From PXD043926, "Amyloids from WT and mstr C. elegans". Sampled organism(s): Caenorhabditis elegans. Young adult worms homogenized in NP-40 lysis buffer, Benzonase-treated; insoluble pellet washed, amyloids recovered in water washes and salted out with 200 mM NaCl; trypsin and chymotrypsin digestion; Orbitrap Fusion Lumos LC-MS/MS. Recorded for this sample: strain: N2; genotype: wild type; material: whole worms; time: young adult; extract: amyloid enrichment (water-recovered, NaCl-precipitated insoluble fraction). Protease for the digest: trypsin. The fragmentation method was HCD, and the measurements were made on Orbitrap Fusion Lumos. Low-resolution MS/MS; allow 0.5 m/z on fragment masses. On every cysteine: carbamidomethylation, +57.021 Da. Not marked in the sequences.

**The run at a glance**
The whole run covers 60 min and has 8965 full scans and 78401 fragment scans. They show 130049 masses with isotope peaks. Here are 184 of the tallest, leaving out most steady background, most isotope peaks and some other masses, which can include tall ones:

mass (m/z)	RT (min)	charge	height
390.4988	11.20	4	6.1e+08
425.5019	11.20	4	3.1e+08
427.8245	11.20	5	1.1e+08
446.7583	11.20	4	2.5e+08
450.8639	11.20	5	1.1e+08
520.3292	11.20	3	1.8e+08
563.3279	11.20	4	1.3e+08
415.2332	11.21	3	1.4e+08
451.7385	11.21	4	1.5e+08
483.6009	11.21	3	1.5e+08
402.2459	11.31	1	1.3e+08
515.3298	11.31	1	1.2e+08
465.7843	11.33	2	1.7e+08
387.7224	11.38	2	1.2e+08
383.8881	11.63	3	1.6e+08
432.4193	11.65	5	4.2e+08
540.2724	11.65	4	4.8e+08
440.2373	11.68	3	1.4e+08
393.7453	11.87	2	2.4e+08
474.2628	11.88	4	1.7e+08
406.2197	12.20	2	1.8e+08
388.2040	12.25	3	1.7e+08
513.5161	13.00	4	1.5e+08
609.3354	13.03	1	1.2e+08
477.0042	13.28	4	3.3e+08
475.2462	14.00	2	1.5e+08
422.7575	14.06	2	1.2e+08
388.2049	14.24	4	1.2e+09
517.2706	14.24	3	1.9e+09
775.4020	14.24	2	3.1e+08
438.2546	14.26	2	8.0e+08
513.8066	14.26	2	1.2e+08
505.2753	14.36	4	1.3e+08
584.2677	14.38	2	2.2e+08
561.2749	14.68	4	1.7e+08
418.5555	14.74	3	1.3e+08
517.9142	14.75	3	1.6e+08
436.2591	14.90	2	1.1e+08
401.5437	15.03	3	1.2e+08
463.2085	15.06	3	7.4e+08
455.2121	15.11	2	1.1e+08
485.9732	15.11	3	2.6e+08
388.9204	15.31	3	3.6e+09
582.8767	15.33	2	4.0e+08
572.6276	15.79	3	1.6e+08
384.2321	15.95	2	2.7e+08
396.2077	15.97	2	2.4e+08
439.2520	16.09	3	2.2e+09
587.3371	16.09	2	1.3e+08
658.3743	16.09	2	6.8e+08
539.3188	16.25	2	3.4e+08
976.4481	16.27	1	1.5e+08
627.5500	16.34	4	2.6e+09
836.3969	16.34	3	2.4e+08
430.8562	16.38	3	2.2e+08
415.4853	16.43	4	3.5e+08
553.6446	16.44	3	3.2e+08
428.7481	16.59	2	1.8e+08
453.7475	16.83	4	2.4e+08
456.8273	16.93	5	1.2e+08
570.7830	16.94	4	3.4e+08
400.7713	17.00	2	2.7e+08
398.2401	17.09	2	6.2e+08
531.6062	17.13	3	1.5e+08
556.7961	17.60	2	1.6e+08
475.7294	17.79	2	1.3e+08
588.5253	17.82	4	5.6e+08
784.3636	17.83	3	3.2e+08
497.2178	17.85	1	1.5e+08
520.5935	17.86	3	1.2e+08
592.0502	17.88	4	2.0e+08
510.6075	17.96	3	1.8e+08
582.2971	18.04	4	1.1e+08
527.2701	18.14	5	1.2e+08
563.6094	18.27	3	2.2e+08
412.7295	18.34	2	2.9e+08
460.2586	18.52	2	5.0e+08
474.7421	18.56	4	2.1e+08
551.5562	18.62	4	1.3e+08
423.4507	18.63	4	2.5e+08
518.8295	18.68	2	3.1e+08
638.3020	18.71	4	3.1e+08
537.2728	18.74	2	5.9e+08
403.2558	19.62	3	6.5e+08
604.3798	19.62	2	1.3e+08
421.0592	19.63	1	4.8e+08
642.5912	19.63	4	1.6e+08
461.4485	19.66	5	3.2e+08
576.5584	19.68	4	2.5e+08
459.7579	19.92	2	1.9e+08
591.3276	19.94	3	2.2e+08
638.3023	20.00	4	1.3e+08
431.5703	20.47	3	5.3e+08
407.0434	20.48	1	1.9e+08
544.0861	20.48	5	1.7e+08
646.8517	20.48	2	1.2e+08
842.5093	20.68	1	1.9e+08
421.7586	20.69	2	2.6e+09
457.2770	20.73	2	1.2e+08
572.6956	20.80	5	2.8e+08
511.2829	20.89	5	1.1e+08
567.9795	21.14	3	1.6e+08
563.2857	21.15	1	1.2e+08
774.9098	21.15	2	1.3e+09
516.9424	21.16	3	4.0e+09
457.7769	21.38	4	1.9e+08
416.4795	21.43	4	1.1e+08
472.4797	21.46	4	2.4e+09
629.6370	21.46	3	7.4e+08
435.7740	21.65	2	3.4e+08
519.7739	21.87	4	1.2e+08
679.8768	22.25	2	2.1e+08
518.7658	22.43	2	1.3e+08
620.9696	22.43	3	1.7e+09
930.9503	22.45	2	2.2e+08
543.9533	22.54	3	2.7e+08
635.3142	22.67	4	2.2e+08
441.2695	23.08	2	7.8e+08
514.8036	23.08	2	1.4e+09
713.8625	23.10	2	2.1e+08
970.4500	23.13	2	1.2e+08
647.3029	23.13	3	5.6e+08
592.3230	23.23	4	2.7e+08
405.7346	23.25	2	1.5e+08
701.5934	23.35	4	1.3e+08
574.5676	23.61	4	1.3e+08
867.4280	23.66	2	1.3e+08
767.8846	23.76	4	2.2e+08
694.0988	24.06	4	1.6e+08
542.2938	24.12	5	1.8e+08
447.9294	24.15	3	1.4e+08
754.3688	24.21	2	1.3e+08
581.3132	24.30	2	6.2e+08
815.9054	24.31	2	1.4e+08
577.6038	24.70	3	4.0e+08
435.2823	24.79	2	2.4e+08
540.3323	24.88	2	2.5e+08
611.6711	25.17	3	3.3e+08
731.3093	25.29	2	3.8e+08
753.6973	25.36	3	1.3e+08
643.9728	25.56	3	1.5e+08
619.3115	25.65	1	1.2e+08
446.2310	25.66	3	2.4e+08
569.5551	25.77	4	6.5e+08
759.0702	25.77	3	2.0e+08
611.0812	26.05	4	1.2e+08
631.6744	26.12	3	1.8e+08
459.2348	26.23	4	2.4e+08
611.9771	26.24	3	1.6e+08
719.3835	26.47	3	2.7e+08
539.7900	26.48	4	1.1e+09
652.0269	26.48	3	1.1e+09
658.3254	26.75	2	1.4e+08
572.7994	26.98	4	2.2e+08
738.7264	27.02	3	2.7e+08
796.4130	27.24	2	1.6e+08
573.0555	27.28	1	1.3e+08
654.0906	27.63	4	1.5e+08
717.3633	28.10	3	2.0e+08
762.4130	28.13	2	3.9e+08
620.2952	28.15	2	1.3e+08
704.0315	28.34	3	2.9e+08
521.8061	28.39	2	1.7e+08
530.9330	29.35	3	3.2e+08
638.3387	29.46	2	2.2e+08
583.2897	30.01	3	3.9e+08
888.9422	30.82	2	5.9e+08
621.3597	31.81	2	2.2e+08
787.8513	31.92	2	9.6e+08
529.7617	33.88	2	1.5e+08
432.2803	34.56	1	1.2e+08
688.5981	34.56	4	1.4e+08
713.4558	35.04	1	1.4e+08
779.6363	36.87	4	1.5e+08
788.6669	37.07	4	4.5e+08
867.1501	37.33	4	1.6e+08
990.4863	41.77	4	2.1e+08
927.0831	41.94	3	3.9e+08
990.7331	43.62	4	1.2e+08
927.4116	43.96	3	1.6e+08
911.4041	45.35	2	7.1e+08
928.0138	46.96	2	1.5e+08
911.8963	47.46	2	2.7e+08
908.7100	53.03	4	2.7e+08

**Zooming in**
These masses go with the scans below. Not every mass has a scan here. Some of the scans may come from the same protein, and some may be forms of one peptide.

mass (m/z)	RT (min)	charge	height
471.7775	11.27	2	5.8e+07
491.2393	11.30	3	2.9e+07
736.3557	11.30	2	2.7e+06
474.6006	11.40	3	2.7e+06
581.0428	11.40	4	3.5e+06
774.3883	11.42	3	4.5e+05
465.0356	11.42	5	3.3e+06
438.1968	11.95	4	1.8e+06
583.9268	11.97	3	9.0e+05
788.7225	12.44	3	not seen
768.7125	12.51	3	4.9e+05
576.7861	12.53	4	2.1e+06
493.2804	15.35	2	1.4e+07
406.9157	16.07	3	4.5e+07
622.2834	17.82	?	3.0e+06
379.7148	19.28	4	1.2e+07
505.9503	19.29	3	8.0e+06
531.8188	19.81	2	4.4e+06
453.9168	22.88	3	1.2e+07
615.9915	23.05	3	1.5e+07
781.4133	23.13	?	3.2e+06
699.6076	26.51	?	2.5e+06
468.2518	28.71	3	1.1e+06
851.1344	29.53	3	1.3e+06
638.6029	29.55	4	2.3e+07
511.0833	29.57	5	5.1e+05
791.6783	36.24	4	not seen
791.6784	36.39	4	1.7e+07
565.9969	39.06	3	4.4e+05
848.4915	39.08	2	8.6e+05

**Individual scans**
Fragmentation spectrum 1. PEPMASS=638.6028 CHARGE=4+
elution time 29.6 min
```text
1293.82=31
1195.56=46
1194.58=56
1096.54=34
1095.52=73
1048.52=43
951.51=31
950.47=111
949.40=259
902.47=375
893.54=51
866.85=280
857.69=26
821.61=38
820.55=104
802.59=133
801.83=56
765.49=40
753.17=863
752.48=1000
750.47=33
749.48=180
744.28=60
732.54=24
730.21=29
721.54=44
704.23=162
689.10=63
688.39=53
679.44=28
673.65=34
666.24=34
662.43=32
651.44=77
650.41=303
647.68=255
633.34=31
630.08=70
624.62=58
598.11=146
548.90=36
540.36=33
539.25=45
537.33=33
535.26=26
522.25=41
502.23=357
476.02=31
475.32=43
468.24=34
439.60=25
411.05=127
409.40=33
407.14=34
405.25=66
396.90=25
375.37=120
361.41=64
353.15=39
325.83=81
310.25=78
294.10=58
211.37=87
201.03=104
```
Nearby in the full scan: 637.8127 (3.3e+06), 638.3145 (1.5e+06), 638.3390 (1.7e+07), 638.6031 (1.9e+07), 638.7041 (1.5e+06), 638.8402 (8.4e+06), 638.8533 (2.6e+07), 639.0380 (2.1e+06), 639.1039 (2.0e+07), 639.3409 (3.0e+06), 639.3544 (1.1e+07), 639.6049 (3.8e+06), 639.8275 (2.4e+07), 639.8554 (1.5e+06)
Fragment matches: y4 = 537.33; y6 +VE = 765.49; y10 2+ = 598.11; y11 +V = 1293.82; y11 2+ = 647.68; y12 2+ +L = 704.23; y13 2+ +P = 752.48; y13 3+ = 502.23; y15 2+ +EV = 866.85; y16 2+ +A = 902.47; b3 +GHV = 294.10; b5 +ID = 522.25; b6 +Q = 650.41; b6 2+ = 325.83; b7 +V = 749.48; b7 2+ = 375.37; b8 +A = 820.55; b8 2+ = 411.05; b9 +E = 949.40; b9 2+ = 475.32; b10 +V = 1048.52; b12 2+ +PL = 630.08; b13 2+ +V = 679.44; b6-NH3 = 633.34; b6 M+1 = 651.44; b7 M+1 = 750.47; b8 M+1 = 821.61; b9 M+1 = 950.47
First choice: GHVIDQVAEVPLVVSDKVESFRK
Match confidence: 99%
From: Large ribosomal subunit protein uL4 (rpl-4, O02056)

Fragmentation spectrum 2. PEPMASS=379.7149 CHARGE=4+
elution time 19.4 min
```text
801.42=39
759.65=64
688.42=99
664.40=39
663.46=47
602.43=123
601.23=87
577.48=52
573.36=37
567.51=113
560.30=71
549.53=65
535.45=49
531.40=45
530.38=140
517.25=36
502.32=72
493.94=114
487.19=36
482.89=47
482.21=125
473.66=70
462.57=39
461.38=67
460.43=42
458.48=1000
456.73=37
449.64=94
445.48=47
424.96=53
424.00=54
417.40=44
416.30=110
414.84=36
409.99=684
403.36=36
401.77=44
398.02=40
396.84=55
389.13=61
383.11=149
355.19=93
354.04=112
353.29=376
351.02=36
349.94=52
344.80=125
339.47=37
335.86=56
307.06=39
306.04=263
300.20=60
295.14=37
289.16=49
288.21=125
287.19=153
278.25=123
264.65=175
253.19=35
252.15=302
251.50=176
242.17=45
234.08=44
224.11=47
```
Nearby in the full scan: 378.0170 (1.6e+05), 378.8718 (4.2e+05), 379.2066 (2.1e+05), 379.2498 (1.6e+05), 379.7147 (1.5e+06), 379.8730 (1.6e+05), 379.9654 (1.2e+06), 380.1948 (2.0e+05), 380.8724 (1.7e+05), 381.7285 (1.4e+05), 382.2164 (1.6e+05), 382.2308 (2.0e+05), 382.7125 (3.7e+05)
Fragment matches: y4 = 577.48; y5 2+ +K = 353.29; y6 2+ +L = 409.99; y7 2+ +P = 458.48; y7 3+ = 306.04; y8 2+ +A = 493.94; y9 2+ +F = 567.51; b3 +GGH = 252.15; b4 +M = 383.11; b5 +F = 530.38; b6 +A = 601.23; y5-NH3 = 688.42; a3 = 224.11; b5 M+1 = 531.40
First choice: GGHMFAPLKVFRR
Match confidence: 98%
From: Large ribosomal subunit protein uL4 (rpl-4, O02056)

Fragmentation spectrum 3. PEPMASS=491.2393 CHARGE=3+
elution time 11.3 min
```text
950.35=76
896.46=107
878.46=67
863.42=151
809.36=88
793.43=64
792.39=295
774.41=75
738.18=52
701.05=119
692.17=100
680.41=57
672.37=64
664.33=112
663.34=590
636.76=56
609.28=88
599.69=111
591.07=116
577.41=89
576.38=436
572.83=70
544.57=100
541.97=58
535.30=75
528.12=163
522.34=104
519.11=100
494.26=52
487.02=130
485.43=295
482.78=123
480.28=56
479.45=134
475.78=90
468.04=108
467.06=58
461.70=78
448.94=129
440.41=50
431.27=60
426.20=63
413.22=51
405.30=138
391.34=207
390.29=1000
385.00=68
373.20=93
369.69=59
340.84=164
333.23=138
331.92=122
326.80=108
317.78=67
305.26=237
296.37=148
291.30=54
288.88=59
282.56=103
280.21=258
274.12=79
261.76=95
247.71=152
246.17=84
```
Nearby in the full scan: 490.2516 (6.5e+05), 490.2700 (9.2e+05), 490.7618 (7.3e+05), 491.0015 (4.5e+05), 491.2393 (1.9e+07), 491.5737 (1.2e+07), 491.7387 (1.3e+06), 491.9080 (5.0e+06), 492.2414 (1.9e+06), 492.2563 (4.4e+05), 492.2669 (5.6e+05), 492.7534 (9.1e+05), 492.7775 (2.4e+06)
Fragment matches: y3 +TGR = 333.23; y4 +G = 390.29; y5 +W = 576.38; y6 +S = 663.34; y7 +E = 792.39; y8 +A = 863.42; y9 +S = 950.35; y9 2+ = 475.78; y10 2+ +H = 544.57; y12 2+ +KQ = 672.37; y13 2+ +G = 701.05; b5 = 522.34; b5 2+ = 261.76; b6 +S = 609.28; b6 2+ = 305.26; b7 +A = 680.41; b7 2+ = 340.84; b8 +E = 809.36; b8 2+ = 405.30; b9 +S = 896.46; b9 2+ = 448.94; b10 2+ +W = 541.97; y4-NH3 = 373.20; y7-H2O = 774.41; y10-H2O 2+ = 535.30; b9-H2O = 878.46; precursor-H2O 3+ = 485.43; y4 M+1 = 391.34; y5 M+1 = 577.41; y6 M+1 = 664.33; y7 M+1 = 793.43
First choice: AGKQHSAESWGTGR
Match confidence: 99%
From: Large ribosomal subunit protein uL4 (rpl-4, O02056)

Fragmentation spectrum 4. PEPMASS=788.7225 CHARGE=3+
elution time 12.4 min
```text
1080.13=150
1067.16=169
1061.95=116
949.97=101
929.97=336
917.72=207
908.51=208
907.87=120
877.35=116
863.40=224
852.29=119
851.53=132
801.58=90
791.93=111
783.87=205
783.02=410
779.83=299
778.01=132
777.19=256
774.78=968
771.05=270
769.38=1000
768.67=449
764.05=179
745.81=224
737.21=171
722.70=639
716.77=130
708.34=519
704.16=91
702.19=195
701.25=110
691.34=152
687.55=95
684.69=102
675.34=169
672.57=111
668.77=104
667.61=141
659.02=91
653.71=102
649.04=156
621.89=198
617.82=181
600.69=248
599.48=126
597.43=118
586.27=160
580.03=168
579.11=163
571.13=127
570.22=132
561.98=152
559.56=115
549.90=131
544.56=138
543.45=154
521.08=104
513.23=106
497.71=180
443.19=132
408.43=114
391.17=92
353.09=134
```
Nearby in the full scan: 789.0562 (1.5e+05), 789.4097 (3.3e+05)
Fragment matches: none made
First choice: unidentified

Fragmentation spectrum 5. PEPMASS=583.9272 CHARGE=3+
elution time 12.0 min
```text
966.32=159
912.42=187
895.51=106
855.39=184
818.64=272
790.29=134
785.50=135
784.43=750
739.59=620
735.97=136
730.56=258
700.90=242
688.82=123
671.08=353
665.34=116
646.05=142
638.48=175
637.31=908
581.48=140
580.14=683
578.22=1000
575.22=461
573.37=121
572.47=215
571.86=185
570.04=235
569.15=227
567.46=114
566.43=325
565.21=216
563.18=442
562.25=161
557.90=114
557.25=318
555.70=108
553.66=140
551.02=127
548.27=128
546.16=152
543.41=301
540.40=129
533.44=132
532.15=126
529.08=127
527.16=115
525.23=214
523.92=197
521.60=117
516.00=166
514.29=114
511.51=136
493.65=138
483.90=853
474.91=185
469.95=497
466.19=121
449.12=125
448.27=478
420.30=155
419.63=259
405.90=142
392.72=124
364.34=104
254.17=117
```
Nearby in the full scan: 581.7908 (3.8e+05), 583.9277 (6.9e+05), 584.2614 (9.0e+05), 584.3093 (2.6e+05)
Fragment matches: y3 +MCR = 466.19; y4 +N = 580.14; y5 +G = 637.31; y6 +F = 784.43; y7 +A = 855.39; y8 +G = 912.42; y12 2+ = 671.08; y13 2+ +H = 739.59; y14 2+ +T = 790.29; y15 2+ +G = 818.64; b6 = 566.43; b10 = 895.51; b11 2+ +A = 483.90; b12 2+ +F = 557.25; y4-H2O = 562.25; b10 2+ or y3-H2O = 448.27; b6-H2O or b12-H2O 2+ = 548.27; precursor-H2O 3+ = 578.22; b6 M+1 = 567.46; y5 M+1 = 638.48; y6 M+1 = 785.50
First choice: GGGTHRSGQGAFGNMCR
Match confidence: 99%
From: Large ribosomal subunit protein uL4 (rpl-4, O02056)

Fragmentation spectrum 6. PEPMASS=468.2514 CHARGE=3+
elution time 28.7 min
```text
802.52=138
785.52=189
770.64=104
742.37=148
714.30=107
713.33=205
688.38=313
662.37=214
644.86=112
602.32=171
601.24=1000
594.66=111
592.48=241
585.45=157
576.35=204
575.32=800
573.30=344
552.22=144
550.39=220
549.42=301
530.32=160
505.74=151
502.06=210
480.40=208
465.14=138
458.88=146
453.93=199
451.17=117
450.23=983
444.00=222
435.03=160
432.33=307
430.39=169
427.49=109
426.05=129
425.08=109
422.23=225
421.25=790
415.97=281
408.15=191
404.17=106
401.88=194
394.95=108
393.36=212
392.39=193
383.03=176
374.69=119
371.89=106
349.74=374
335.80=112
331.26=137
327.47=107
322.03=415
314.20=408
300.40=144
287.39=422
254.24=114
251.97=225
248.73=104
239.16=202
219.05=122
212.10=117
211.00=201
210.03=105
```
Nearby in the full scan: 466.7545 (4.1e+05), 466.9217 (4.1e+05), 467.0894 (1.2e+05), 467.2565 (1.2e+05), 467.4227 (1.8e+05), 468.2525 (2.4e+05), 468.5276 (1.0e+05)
Fragment matches: none made
First choice: none found

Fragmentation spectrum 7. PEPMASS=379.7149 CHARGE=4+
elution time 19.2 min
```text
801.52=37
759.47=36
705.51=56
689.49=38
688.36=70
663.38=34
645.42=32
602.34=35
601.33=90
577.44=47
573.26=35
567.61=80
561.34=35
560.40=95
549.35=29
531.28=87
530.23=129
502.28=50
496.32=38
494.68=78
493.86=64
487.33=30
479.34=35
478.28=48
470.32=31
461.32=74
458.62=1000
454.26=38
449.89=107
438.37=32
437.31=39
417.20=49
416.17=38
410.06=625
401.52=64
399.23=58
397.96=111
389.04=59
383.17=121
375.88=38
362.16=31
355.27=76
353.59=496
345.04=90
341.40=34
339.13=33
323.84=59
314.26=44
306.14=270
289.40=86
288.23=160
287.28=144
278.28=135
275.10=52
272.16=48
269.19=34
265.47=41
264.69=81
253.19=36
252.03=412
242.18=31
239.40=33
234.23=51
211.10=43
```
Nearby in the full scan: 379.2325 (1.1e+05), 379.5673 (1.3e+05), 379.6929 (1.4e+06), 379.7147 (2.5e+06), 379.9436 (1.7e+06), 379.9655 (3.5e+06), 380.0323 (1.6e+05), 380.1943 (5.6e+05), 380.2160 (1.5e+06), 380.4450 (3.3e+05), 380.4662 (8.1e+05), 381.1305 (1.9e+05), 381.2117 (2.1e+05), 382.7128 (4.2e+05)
The same precursor as scan 2 and at about the same time. Recurring here: that scan's b5, b6, y4, y5 2+, y6 2+, y7 2+, y7 3+ and y9 2+.
Fragment matches: y3 +FRR = 478.28; y4 +V = 577.44; y5 +K = 705.51; y5 2+ = 353.59; y6 2+ +L = 410.06; y7 2+ +P = 458.62; y7 3+ = 306.14; y9 2+ +FA = 567.61; b3 +GGH = 252.03; b4 +M = 383.17; b5 +F = 530.23; b6 +A = 601.33; y4-NH3 = 560.40; y4-NH3 M+1 = 561.34; b6 M+1 = 602.34
First choice: GGHMFAPLKVFRR
Match confidence: 98%
From: Large ribosomal subunit protein uL4 (rpl-4, O02056)

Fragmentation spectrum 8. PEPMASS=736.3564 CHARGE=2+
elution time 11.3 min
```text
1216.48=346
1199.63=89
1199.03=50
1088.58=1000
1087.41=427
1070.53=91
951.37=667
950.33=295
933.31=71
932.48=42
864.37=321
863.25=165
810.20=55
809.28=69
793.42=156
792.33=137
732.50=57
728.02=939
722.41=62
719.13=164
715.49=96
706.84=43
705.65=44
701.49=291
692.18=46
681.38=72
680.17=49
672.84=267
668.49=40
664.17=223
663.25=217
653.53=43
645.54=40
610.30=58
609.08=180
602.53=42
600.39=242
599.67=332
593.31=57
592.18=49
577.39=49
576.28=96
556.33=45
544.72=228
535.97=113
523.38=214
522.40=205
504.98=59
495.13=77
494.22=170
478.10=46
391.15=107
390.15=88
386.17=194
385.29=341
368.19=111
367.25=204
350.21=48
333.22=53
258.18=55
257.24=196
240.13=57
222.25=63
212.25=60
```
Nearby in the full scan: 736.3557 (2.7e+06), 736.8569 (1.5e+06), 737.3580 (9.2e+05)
Same neutral mass as scan 3, in a different charge state and at about the same time. The peaks in common include that scan's y3, y4, y5, y6, y7, y8, y9 and y10 2+.
Fragment matches: y3 +TGR = 333.22; y4 +G = 390.15; y5 +W = 576.28; y6 +S = 663.25; y7 +E = 792.33; y8 +A = 863.25; y9 +S = 950.33; y10 +H = 1087.41; y10 2+ = 544.72; b3 +AGK = 257.24; b4 +Q = 385.29; b5 +H = 522.40; b6 +S = 609.08; b7 +A = 680.17; b8 +E = 809.28; y9-H2O = 932.48; y9-NH3 = 933.31; b3-NH3 = 240.13; b4-H2O = 367.25; b6-NH3 = 592.18; a5 = 494.22; y5 M+1 = 577.39
First choice: AGKQHSAESWGTGR
Match confidence: 99%
From: Large ribosomal subunit protein uL4 (rpl-4, O02056)

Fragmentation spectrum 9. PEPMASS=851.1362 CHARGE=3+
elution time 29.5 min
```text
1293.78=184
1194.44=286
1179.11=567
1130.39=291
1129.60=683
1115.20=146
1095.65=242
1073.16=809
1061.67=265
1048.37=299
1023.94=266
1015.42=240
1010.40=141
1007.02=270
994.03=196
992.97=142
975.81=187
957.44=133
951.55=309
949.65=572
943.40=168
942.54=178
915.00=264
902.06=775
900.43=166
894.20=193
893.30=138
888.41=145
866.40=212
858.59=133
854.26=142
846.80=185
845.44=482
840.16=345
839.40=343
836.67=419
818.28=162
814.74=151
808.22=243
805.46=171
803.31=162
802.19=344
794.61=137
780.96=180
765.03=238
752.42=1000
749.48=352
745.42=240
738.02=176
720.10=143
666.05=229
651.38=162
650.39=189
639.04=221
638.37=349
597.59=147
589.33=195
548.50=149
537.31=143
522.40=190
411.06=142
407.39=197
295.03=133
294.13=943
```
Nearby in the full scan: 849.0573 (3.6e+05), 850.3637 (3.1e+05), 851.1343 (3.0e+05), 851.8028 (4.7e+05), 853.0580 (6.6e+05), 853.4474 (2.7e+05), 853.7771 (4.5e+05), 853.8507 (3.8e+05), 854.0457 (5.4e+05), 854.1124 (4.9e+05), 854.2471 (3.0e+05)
Same neutral mass as scan 1, at another charge and at about the same time. The peaks in common include scan 1's b8 2+, b9, b10, y4, y11, y13 2+, y15 2+ and y16 2+.
Fragment matches: y4 = 537.31; y9 = 1095.65; y9 2+ = 548.50; y11 +VV = 1293.78; y13 2+ +PL = 752.42; y14 2+ +V = 802.19; y15 2+ +E = 866.40; y16 2+ +A = 902.06; y17 2+ +V = 951.55; y19 2+ +DQ = 1073.16; y20 2+ +I = 1129.60; y21 2+ +V = 1179.11; b3 +GHV = 294.13; b4 +I = 407.39; b5 +D = 522.40; b6 +Q = 650.39; b7 +V = 749.48; b8 2+ +A = 411.06; b9 +E = 949.65; b10 +V = 1048.37; b17 2+ = 894.20; b14-H2O 2+ = 720.10; b22-H2O 2+ or y10 = 1194.44; precursor-H2O 3+ = 845.44
First choice: GHVIDQVAEVPLVVSDKVESFRK
Match confidence: 99%
From: Large ribosomal subunit protein uL4 (rpl-4, O02056)

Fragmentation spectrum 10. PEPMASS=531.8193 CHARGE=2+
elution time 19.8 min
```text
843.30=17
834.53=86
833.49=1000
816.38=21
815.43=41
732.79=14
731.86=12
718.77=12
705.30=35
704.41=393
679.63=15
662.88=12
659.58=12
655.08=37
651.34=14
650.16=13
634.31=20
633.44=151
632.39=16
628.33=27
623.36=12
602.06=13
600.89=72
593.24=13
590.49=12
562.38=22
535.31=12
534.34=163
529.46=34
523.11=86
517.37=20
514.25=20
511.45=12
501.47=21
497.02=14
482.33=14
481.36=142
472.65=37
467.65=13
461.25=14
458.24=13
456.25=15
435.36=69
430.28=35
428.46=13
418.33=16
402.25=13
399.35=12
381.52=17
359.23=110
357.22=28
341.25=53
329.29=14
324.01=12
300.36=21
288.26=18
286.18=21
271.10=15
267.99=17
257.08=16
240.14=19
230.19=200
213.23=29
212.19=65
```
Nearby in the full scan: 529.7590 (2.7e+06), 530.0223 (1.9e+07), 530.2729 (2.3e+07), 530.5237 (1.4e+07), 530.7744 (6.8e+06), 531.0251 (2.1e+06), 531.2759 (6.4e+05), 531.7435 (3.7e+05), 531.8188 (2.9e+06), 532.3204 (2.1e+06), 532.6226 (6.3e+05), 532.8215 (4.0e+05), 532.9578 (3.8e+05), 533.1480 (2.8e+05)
Fragment matches: y3 +FLR = 435.36; y4 +V = 534.34; y5 +V = 633.44; y6 +A = 704.41; y7 +E = 833.49; y8 2+ +K = 481.36; b2 +TK = 230.19; b3 +E = 359.23; b4 +A = 430.28; b5 +V = 529.46; b6 +V = 628.33; y7-H2O = 815.43; b2-H2O = 212.19; b3-H2O = 341.25; precursor-H2O 2+ = 523.11; y4 M+1 = 535.31; y5 M+1 = 634.31; y6 M+1 = 705.30; y7-H2O M+1 = 816.38; y7 M+1 = 834.53
First choice: TKEAVVFLR
Match confidence: 99%
From: Large ribosomal subunit protein uL4 (rpl-4, O02056)

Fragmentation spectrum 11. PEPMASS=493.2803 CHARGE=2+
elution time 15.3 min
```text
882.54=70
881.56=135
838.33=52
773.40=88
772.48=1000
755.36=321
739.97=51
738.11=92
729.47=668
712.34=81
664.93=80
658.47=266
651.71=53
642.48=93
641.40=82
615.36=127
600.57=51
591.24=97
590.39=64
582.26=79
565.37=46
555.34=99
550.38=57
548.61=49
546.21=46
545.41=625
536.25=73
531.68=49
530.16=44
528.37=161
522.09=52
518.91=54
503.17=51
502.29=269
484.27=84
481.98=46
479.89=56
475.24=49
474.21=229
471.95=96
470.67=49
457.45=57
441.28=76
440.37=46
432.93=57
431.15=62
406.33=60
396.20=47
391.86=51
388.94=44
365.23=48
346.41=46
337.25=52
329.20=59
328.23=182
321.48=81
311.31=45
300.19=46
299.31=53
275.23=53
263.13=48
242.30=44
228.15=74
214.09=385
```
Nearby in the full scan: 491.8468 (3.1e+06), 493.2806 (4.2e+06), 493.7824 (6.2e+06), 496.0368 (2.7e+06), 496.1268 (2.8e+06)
Fragment matches: y3 +QK(carb)R = 474.21; y4 +A = 545.41; y5 +I = 658.47; y6 +N = 772.48; b2 +NV = 214.09; b3 +N = 328.23; b4 +I = 441.28; y4-NH3 = 528.37; y5-NH3 = 641.40; b3-NH3 = 311.31; precursor-H2O 2+ = 484.27; y3 M+1 = 475.24; y4 M+1 = 546.21; y6 M+1 = 773.40
First choice: NVNIAQK(carb)R
Match confidence: 90%
From: Large ribosomal subunit protein uL4 (rpl-4, O02056)

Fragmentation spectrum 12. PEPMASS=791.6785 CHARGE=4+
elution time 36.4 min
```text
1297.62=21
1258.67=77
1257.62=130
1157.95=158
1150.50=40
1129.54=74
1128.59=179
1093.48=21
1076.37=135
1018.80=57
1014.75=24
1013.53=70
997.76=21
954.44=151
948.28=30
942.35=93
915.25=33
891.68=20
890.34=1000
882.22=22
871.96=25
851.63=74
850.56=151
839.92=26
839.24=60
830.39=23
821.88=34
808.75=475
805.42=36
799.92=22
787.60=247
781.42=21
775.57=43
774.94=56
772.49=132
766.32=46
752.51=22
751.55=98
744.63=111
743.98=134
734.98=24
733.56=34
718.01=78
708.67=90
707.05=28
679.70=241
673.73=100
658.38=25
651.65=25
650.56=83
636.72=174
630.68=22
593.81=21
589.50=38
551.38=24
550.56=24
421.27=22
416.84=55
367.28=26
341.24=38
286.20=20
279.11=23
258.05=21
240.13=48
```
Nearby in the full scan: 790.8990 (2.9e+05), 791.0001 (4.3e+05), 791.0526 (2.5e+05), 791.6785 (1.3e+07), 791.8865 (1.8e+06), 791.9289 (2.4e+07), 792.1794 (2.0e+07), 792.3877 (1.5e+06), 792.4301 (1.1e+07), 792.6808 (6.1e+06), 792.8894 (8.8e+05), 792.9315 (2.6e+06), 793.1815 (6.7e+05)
Fragment matches: y5 = 589.50; y12 2+ = 708.67; y13 2+ +A = 743.98; y14 2+ +E = 808.75; y15 2+ +Y = 890.34; y16 2+ +K = 954.44; y16 3+ = 636.72; y17 2+ +E = 1018.80; y17 3+ = 679.70; y18 2+ +D = 1076.37; y19 2+ +Y = 1157.95; y19 3+ = 772.49; b3 +(ac)-AAR = 341.24; b6 +PLV = 650.56; b7 +T = 751.55; b8 +V = 850.56; b9 +Y = 1013.53; b10 +D = 1128.59; b13 2+ +EKY = 774.94; y17-H2O 3+ or y17-NH3 3+ = 673.73; b11 or y21 2+ = 1257.62; precursor-H2O 4+ = 787.60; b6 M+1 = 651.65; b7 M+1 = 752.51; b8 M+1 = 851.63; b10 M+1 = 1129.54
First choice: (ac)-AARPLVTVYDEKYEATQSQIRLPAVFR
Match confidence: 99%
From: Large ribosomal subunit protein uL4 (rpl-4, O02056)

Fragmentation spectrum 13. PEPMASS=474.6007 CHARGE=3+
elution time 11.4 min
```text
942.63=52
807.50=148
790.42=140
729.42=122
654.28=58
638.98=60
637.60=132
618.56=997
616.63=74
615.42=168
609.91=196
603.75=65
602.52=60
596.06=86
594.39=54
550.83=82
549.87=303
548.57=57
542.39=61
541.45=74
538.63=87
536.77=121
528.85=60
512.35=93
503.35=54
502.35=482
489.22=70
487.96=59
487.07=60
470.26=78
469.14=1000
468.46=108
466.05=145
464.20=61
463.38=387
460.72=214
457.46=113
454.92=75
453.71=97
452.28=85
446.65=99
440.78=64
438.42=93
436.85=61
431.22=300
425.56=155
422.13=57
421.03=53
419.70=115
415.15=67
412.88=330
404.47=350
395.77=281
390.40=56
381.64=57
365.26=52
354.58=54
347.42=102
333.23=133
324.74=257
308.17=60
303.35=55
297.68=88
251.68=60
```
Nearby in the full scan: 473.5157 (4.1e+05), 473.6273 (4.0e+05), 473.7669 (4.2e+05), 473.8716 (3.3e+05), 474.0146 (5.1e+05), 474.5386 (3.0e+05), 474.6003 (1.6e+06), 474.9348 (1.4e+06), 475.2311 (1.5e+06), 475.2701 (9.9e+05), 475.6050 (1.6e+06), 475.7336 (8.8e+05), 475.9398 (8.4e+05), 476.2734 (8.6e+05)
Fragment matches: y2 +KR = 303.35; y3 +Q = 431.22; y4 +A = 502.35; y4 2+ = 251.68; y5 +I = 615.42; y5 2+ = 308.17; y6 +N = 729.42; y6 2+ = 365.26; y8 +NV = 942.63; y9 2+ +R = 549.87; y10 2+ +H = 618.56; y10 3+ = 412.88; b4 = 594.39; b4 2+ = 297.68; b5 2+ +V = 347.42; b6 +N = 807.50; b6 2+ = 404.47; b7 2+ +I = 460.72; b6-NH3 = 790.42; y4 M+1 = 503.35
First choice: WHRNVNIAQKR
Match confidence: 99%
From: Large ribosomal subunit protein uL4 (rpl-4, O02056)

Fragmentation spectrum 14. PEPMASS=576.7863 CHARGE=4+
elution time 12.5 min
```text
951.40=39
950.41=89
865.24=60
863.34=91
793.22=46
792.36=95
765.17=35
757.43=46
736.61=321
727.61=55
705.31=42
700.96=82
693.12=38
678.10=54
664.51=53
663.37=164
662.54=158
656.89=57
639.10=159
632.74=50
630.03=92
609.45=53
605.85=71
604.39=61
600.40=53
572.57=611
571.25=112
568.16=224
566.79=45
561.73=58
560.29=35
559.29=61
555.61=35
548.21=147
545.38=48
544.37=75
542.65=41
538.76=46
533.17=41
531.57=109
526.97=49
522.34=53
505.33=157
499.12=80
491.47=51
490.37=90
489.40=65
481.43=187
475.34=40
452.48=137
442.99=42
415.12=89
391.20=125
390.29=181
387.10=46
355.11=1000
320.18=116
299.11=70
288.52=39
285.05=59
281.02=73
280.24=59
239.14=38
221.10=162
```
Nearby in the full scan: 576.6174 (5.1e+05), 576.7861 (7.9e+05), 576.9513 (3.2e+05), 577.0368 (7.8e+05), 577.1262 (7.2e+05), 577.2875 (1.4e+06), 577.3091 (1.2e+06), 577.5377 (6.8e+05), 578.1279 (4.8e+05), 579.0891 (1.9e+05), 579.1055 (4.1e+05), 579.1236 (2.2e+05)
Relative to scan 8, the neutral mass is about 832.42 Da heavier. Recurring here: scan 8's y4, y6, y7, y8 and y9.
Fragment matches: y4 = 390.29; y6 +SW = 663.37; y7 +E = 792.36; y8 +A = 863.34; y9 +S = 950.41; y13 2+ = 700.96; y14 2+ +A = 736.61; y19 3+ = 662.54; b3 +(pyro)-QAH = 320.18; b5 +AV = 490.37; b6 +N = 604.39; b7 +T = 705.31; b12 2+ = 609.45; b15 3+ +HSA = 505.33; b16 3+ +E = 548.21; y5-NH3 = 559.29; b10 2+ or b14 3+ = 481.43; b18 3+ or y18 3+ = 639.10; precursor-H2O 4+ = 572.57; y6 M+1 = 664.51; y7 M+1 = 793.22; y9 M+1 = 951.40
First choice: (pyro)-QAHAVNTKAGKQHSAESWGTGR
Match confidence: 99%
From: Large ribosomal subunit protein uL4 (rpl-4, O02056)

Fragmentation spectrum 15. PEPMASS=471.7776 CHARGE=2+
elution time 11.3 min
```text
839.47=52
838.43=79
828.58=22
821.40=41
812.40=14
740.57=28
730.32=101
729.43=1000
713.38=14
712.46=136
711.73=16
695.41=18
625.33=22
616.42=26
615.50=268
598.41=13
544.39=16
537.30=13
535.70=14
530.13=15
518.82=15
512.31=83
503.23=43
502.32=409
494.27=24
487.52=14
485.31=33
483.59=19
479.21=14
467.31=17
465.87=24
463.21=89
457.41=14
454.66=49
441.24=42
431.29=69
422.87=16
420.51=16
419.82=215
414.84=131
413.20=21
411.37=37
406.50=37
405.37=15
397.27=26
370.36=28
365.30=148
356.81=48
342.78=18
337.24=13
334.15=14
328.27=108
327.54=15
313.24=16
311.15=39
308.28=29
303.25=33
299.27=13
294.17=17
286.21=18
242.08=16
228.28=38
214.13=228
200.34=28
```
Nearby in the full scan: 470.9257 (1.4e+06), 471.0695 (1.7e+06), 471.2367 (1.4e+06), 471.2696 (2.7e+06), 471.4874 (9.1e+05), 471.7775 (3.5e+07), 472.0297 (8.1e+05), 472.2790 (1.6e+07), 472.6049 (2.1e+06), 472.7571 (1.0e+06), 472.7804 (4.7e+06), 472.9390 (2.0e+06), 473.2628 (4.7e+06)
Relative to scan 11, the neutral mass is about 43.01 Da lighter. The peaks in common include scan 11's b2, b3 and b4. Shifted by that mass: scan 11's y3 to 431.29, y4 to 502.32, y5 to 615.50, y6 to 729.43.
Fragment matches: y2 +KR = 303.25; y3 +Q = 431.29; y4 +A = 502.32; y5 +I = 615.50; y5 2+ = 308.28; y6 +N = 729.43; y6 2+ = 365.30; y7 +V = 828.58; y7 2+ = 414.84; b2 +NV = 214.13; b3 +N = 328.27; b4 +I = 441.24; b5 +A = 512.31; y4-NH3 = 485.31; y6-NH3 = 712.46; b3-NH3 = 311.15; b5-H2O = 494.27; y4 M+1 = 503.23; y5 M+1 = 616.42; y6-NH3 M+1 = 713.38; y6 M+1 = 730.32
First choice: NVNIAQKR
Match confidence: 99%
From: Large ribosomal subunit protein uL4 (rpl-4, O02056)

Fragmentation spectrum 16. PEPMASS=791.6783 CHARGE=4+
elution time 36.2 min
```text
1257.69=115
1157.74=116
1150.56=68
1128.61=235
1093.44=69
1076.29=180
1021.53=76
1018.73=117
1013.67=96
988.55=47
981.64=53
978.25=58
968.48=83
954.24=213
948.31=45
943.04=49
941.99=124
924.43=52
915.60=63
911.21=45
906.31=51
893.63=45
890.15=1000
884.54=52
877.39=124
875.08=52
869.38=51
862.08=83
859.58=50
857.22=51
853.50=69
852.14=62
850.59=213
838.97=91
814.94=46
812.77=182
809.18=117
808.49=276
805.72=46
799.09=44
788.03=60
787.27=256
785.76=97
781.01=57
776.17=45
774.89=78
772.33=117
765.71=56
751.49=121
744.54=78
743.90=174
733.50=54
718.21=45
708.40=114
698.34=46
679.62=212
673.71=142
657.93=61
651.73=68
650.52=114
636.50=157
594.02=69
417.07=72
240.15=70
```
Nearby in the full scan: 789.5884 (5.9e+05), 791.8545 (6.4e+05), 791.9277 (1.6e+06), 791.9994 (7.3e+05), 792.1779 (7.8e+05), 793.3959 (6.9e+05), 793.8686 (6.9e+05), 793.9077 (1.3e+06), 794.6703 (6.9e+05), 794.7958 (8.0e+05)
Same precursor as scan 12 and at about the same time. Shared peaks include scan 12's y15 2+, y16 2+, y16 3+, y17 2+, y17 3+, y18 2+, y19 2+ and y19 3+.
Fragment matches: y11 2+ = 657.93; y12 2+ +T = 708.40; y13 2+ +A = 743.90; y14 2+ +E = 808.49; y15 2+ +Y = 890.15; y16 2+ +K = 954.24; y16 3+ = 636.50; y17 2+ +E = 1018.73; y17 3+ = 679.62; y18 2+ +D = 1076.29; y19 2+ +Y = 1157.74; y19 3+ = 772.33; y24 3+ = 941.99; b6 = 650.52; b7 +T = 751.49; b8 +V = 850.59; b9 +Y = 1013.67; b10 +D = 1128.61; b13 2+ +EKY = 774.89; b15 2+ +EA = 875.08; b7-H2O = 733.50; b11 or y21 2+ = 1257.69; precursor-H2O 4+ = 787.27
First choice: (ac)-AARPLVTVYDEKYEATQSQIRLPAVFR
Match confidence: 99%
From: Large ribosomal subunit protein uL4 (rpl-4, O02056)

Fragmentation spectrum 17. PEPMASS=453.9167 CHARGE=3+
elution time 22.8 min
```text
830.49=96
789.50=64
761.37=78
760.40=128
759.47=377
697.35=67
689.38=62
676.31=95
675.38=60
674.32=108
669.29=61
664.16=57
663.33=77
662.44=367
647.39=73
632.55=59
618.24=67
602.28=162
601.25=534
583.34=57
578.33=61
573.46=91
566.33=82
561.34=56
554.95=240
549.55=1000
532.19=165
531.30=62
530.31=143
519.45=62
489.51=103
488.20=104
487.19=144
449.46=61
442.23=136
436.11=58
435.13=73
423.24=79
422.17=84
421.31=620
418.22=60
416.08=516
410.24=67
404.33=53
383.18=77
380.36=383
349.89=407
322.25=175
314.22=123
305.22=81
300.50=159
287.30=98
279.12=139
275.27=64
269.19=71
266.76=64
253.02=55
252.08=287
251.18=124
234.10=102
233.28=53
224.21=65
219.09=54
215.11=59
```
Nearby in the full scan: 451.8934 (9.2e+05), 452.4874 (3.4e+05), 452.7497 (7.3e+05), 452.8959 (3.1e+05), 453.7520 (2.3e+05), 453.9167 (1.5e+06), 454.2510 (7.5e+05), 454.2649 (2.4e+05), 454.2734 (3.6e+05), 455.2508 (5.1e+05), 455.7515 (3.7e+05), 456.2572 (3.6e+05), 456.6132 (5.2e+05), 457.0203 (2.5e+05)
Relative to scan 2, this peptide measures about 156.10 Da lighter. The peaks in common include that scan's b3, b4, b5 and b6. Shifted by that mass, divided by the ion's charge: that scan's y4 to 421.31 (y3 here), y7 2+ to 380.36 (y6 2+ here), y9 2+ to 489.51 (y8 2+ here).
Fragment matches: y2 +FR = 322.25; y3 +V = 421.31; y4 +K = 549.55; y5 +L = 662.44; y6 +P = 759.47; y6 2+ = 380.36; y7 +A = 830.49; y8 2+ +F = 489.51; y9 2+ +M = 554.95; b3 +GGH = 252.08; b4 +M = 383.18; b5 +F = 530.31; b6 +A = 601.25; b7 2+ +P = 349.89; y2-NH3 = 305.22; b3-H2O = 234.10; a3 = 224.21; y7 2+ or y10 3+ = 416.08; y3 M+1 = 422.17; b5 M+1 = 531.30; b6 M+1 = 602.28; y5 M+1 = 663.33; y6 M+1 = 760.40
First choice: GGHMFAPLKVFR
Match confidence: 99%
From: Large ribosomal subunit protein uL4 (rpl-4, O02056)

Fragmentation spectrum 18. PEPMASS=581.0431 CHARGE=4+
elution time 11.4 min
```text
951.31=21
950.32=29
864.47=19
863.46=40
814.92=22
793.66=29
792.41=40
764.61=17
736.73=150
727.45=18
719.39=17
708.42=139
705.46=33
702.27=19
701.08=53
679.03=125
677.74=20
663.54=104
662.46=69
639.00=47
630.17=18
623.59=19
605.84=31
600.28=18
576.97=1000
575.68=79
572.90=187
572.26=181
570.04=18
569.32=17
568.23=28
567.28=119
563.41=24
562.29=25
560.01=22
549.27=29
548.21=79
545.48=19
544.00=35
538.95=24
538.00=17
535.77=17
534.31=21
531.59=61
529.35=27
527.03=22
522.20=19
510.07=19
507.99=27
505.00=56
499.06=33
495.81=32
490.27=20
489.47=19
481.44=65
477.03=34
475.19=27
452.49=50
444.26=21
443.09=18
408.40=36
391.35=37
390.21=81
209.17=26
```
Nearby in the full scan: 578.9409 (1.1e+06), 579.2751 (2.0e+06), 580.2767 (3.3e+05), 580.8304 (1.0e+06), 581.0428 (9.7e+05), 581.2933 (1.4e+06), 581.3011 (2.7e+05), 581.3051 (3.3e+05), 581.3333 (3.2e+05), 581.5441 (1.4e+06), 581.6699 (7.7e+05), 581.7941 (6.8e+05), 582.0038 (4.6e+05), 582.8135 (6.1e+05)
Against scan 14, the neutral mass is about 17.03 Da heavier. The peaks in common include that scan's y4, y7, y8, y13 2+ and y14 2+.
Fragment matches: y4 = 390.21; y7 +ESW = 792.41; y8 +A = 863.46; y13 2+ = 701.08; y14 2+ +A = 736.73; y20 3+ = 708.42; y12-H2O 2+ or y6 = 663.54; precursor-H2O 4+ = 576.97; y8 M+1 = 864.47
First choice: QAHAVNTKAGKQHSAESWGTGR
Match confidence: 99%
From: Large ribosomal subunit protein uL4 (rpl-4, O02056)

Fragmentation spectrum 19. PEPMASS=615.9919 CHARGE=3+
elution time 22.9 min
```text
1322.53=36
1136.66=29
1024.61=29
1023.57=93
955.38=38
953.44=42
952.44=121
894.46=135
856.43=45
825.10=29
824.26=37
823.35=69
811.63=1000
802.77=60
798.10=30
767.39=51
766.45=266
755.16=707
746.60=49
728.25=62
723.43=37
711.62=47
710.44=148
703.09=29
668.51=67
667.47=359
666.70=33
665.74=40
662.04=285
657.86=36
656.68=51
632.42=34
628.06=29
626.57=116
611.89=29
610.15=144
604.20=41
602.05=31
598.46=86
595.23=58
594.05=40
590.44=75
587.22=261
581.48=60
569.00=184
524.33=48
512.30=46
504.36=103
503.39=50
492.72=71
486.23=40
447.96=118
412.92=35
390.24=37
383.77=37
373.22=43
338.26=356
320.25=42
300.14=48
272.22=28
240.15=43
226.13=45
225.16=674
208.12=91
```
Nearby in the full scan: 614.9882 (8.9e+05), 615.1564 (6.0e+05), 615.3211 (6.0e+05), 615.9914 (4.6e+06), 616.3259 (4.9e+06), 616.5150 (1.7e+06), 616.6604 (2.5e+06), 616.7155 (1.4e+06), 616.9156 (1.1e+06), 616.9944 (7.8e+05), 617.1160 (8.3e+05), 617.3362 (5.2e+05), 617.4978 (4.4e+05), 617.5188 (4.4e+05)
Fragment matches: y3 +SKR = 390.24; y4 +N = 504.36; y5 +Y = 667.47; y6 +V = 766.45; y6 2+ = 383.77; y7 +K = 894.46; y7 2+ = 447.96; y8 +E = 1023.57; y8 2+ = 512.30; y9 +I = 1136.66; y9 2+ = 569.00; y10 2+ +D = 626.57; y11 2+ +A = 662.04; y12 2+ +W = 755.16; y13 2+ +L = 811.63; y14 3+ +H = 587.22; b2 +SH = 225.16; b3 +L = 338.26; b4 +W = 524.33; b5 +A = 595.23; b6 +D = 710.44; b7 +I = 823.35; b8 +E = 952.44; b10 2+ +KV = 590.44; y3-NH3 = 373.22; b2-NH3 = 208.12; b3-H2O = 320.25; precursor-H2O 3+ = 610.15; y5 M+1 = 668.51; b6 M+1 = 711.62; y6 M+1 = 767.39; b7 M+1 = 824.26; b8 M+1 = 953.44; y8 M+1 = 1024.61
First choice: SHLWADIEKVYNSKR
Match confidence: 99%
From: Large ribosomal subunit protein uL4 (rpl-4, O02056)

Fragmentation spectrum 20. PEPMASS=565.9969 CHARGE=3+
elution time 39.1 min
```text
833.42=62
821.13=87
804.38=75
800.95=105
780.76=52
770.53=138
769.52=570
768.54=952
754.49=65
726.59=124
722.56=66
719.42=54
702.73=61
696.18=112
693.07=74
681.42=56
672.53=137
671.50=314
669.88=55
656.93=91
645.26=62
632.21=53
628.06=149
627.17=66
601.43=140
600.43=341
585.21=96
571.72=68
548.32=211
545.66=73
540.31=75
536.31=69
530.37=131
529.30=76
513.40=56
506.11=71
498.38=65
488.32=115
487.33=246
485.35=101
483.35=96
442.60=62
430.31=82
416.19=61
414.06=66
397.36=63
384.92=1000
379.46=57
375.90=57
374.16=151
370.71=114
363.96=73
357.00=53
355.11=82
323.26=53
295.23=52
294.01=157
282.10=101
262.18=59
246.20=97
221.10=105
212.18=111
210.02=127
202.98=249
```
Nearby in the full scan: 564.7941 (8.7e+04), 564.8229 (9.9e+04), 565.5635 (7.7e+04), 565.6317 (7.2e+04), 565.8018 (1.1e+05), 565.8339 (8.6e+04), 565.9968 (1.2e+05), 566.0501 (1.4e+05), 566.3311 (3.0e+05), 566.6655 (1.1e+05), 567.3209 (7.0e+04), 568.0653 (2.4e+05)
Fragment matches: y2 +AR = 246.20; y3 +Q = 374.16; y4 +L = 487.33; y6 +AL = 671.50; y7 +P = 768.54; y7 2+ = 384.92; b5 = 416.19; b6 +I = 529.30; b9-H2O 2+ = 370.71; y5 or b7 = 600.43; y6 M+1 = 672.53; y7 M+1 = 769.52
First choice: AVSSAIAASGIPALLQAR
Match confidence: 99%
From: Large ribosomal subunit protein uL4 (rpl-4, O02056)

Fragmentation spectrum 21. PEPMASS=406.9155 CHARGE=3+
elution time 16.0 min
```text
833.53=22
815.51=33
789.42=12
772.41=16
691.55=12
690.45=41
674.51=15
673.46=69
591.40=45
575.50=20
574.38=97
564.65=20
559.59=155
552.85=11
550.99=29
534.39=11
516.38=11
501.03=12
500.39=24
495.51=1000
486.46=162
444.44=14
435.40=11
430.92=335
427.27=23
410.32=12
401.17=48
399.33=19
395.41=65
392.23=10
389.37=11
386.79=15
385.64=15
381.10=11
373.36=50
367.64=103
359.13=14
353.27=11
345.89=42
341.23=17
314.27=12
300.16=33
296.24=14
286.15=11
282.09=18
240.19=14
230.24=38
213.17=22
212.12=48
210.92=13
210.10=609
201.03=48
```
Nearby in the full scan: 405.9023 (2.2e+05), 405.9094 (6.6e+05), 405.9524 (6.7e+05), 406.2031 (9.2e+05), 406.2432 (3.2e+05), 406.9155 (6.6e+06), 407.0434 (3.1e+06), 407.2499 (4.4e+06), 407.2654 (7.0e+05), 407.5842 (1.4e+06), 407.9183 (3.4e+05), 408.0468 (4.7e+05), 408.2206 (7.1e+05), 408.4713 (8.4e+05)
Relative to scan 10, the neutral mass is about 156.10 Da heavier. The peaks in common include that scan's b2. Moved by the same mass, divided by the ion's charge: that scan's y3 to 591.40 (y4 here), y4 to 690.45 (y5 here), y8 2+ to 559.59 (y9 2+ here).
Fragment matches: y4 = 591.40; y5 +V = 690.45; y5 2+ = 345.89; y6 2+ +V = 395.41; y7 2+ +A = 430.92; y8 2+ +E = 495.51; y9 2+ +K = 559.59; y9 3+ = 373.36; b2 +TK = 230.24; y3-NH3 = 427.27; y4-NH3 = 574.38; y5-NH3 = 673.46; y8-H2O 2+ = 486.46; b2-H2O = 212.12; y9-H2O 3+ or y9-NH3 3+ = 367.64; precursor-H2O 3+ = 401.17; y4-NH3 M+1 = 575.50; y5-NH3 M+1 = 674.51; y5 M+1 = 691.55
First choice: TKEAVVFLRR
Match confidence: 99%
From: Large ribosomal subunit protein uL4 (rpl-4, O02056)

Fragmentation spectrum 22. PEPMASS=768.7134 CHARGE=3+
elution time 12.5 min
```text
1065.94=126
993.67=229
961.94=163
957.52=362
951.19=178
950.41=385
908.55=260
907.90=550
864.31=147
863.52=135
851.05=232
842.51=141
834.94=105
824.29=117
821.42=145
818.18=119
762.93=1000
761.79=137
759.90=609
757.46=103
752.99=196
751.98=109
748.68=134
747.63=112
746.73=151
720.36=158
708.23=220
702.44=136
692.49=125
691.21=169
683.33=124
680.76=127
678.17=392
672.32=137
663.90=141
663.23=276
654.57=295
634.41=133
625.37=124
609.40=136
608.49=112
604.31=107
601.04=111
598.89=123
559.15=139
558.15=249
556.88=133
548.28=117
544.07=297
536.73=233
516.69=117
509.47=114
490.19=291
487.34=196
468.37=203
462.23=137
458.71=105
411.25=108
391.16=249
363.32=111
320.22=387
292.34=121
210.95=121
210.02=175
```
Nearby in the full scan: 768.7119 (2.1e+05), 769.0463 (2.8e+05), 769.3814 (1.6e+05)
Same neutral mass as scan 14, in a different charge state and at about the same time. Recurring here: that scan's b3, b5, b6, b12 2+, y6, y8 and y9.
Fragment matches: y6 = 663.23; y8 +AE = 863.52; y9 +S = 950.41; y11 2+ +QH = 608.49; y12 2+ +K = 672.32; y16 2+ = 851.05; y17 2+ +N = 907.90; y18 2+ +V = 957.52; b3 +(pyro)-QAH = 320.22; b4 +A = 391.16; b5 +V = 490.19; b6 +N = 604.31; b12 2+ = 609.40; b13 2+ +H = 678.17; b16 2+ +SAE = 821.42; precursor-H2O 3+ = 762.93
First choice: (pyro)-QAHAVNTKAGKQHSAESWGTGR
Match confidence: 99%
From: Large ribosomal subunit protein uL4 (rpl-4, O02056)

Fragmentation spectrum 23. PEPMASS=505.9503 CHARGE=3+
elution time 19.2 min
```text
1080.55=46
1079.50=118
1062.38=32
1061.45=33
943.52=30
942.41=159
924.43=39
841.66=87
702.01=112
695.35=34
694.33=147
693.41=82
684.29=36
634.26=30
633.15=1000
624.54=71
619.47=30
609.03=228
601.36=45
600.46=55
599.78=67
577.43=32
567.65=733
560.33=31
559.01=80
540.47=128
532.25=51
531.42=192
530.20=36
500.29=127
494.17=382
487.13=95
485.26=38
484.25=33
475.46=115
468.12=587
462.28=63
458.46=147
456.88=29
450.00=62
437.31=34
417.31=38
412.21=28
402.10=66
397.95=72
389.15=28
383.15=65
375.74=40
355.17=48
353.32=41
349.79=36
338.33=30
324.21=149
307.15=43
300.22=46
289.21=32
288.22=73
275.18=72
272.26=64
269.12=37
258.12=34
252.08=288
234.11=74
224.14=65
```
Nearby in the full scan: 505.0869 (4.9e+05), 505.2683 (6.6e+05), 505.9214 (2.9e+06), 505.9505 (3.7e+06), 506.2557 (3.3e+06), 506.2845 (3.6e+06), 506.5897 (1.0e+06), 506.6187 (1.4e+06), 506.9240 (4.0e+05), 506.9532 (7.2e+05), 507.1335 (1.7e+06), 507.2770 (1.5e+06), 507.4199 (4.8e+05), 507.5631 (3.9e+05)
The same neutral mass as scan 2, at another charge and at about the same time. The peaks in common include that scan's b3, b4, b5, y4, y7 2+, y8 2+ and y9 2+.
Fragment matches: y4 = 577.43; y7 2+ +PLK = 458.46; y8 2+ +A = 494.17; y9 2+ +F = 567.65; y10 2+ +M = 633.15; y11 3+ +H = 468.12; y12 3+ +G = 487.13; b3 +GGH = 252.08; b4 +M = 383.15; b5 +F = 530.20; b7 2+ +AP = 349.79; y4-NH3 = 560.33; b3-H2O = 234.11; a3 = 224.14; precursor-H2O 3+ = 500.29
First choice: GGHMFAPLKVFRR
Match confidence: 98%
From: Large ribosomal subunit protein uL4 (rpl-4, O02056)

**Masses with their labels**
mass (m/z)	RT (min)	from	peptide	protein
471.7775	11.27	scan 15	NVNIAQKR	rpl-4
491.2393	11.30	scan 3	AGKQHSAESWGTGR	rpl-4
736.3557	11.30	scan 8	AGKQHSAESWGTGR	rpl-4
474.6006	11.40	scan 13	WHRNVNIAQKR	rpl-4
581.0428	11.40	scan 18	QAHAVNTKAGKQHSAESWGTGR	rpl-4
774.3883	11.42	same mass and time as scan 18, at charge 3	QAHAVNTKAGKQHSAESWGTGR	rpl-4
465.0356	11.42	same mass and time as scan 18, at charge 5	QAHAVNTKAGKQHSAESWGTGR	rpl-4
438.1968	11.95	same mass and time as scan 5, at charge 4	GGGTHRSGQGAFGNMCR	rpl-4
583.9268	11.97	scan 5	GGGTHRSGQGAFGNMCR	rpl-4
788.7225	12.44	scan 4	no label	-
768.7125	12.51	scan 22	(pyro)-QAHAVNTKAGKQHSAESWGTGR	rpl-4
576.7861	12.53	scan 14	(pyro)-QAHAVNTKAGKQHSAESWGTGR	rpl-4
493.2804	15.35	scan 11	NVNIAQK(carb)R	rpl-4
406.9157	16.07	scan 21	TKEAVVFLRR	rpl-4
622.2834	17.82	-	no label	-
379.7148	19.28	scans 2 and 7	GGHMFAPLKVFRR	rpl-4
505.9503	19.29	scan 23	GGHMFAPLKVFRR	rpl-4
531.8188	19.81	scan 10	TKEAVVFLR	rpl-4
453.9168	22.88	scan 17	GGHMFAPLKVFR	rpl-4
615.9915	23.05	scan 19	SHLWADIEKVYNSKR	rpl-4
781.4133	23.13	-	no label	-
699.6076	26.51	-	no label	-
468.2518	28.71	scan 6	no label	-
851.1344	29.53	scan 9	GHVIDQVAEVPLVVSDKVESFRK	rpl-4
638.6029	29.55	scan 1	GHVIDQVAEVPLVVSDKVESFRK	rpl-4
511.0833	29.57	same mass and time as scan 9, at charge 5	GHVIDQVAEVPLVVSDKVESFRK	rpl-4
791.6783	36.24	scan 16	(ac)-AARPLVTVYDEKYEATQSQIRLPAVFR	rpl-4
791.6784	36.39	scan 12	(ac)-AARPLVTVYDEKYEATQSQIRLPAVFR	rpl-4
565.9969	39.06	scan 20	AVSSAIAASGIPALLQAR	rpl-4
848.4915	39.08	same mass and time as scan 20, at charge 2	AVSSAIAASGIPALLQAR	rpl-4

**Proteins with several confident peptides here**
- Scans 1, 2, 3, 5, 7, 8, 9, 10, 11, 12, 13, 14, 15, 16, 17, 18, 19, 20, 21, 22 and 23: 13 peptides of Large ribosomal subunit protein uL4 (rpl-4, O02056). These scans cover residues 2-28, 49-70, 80-120 and 122-187 of its 345 residues.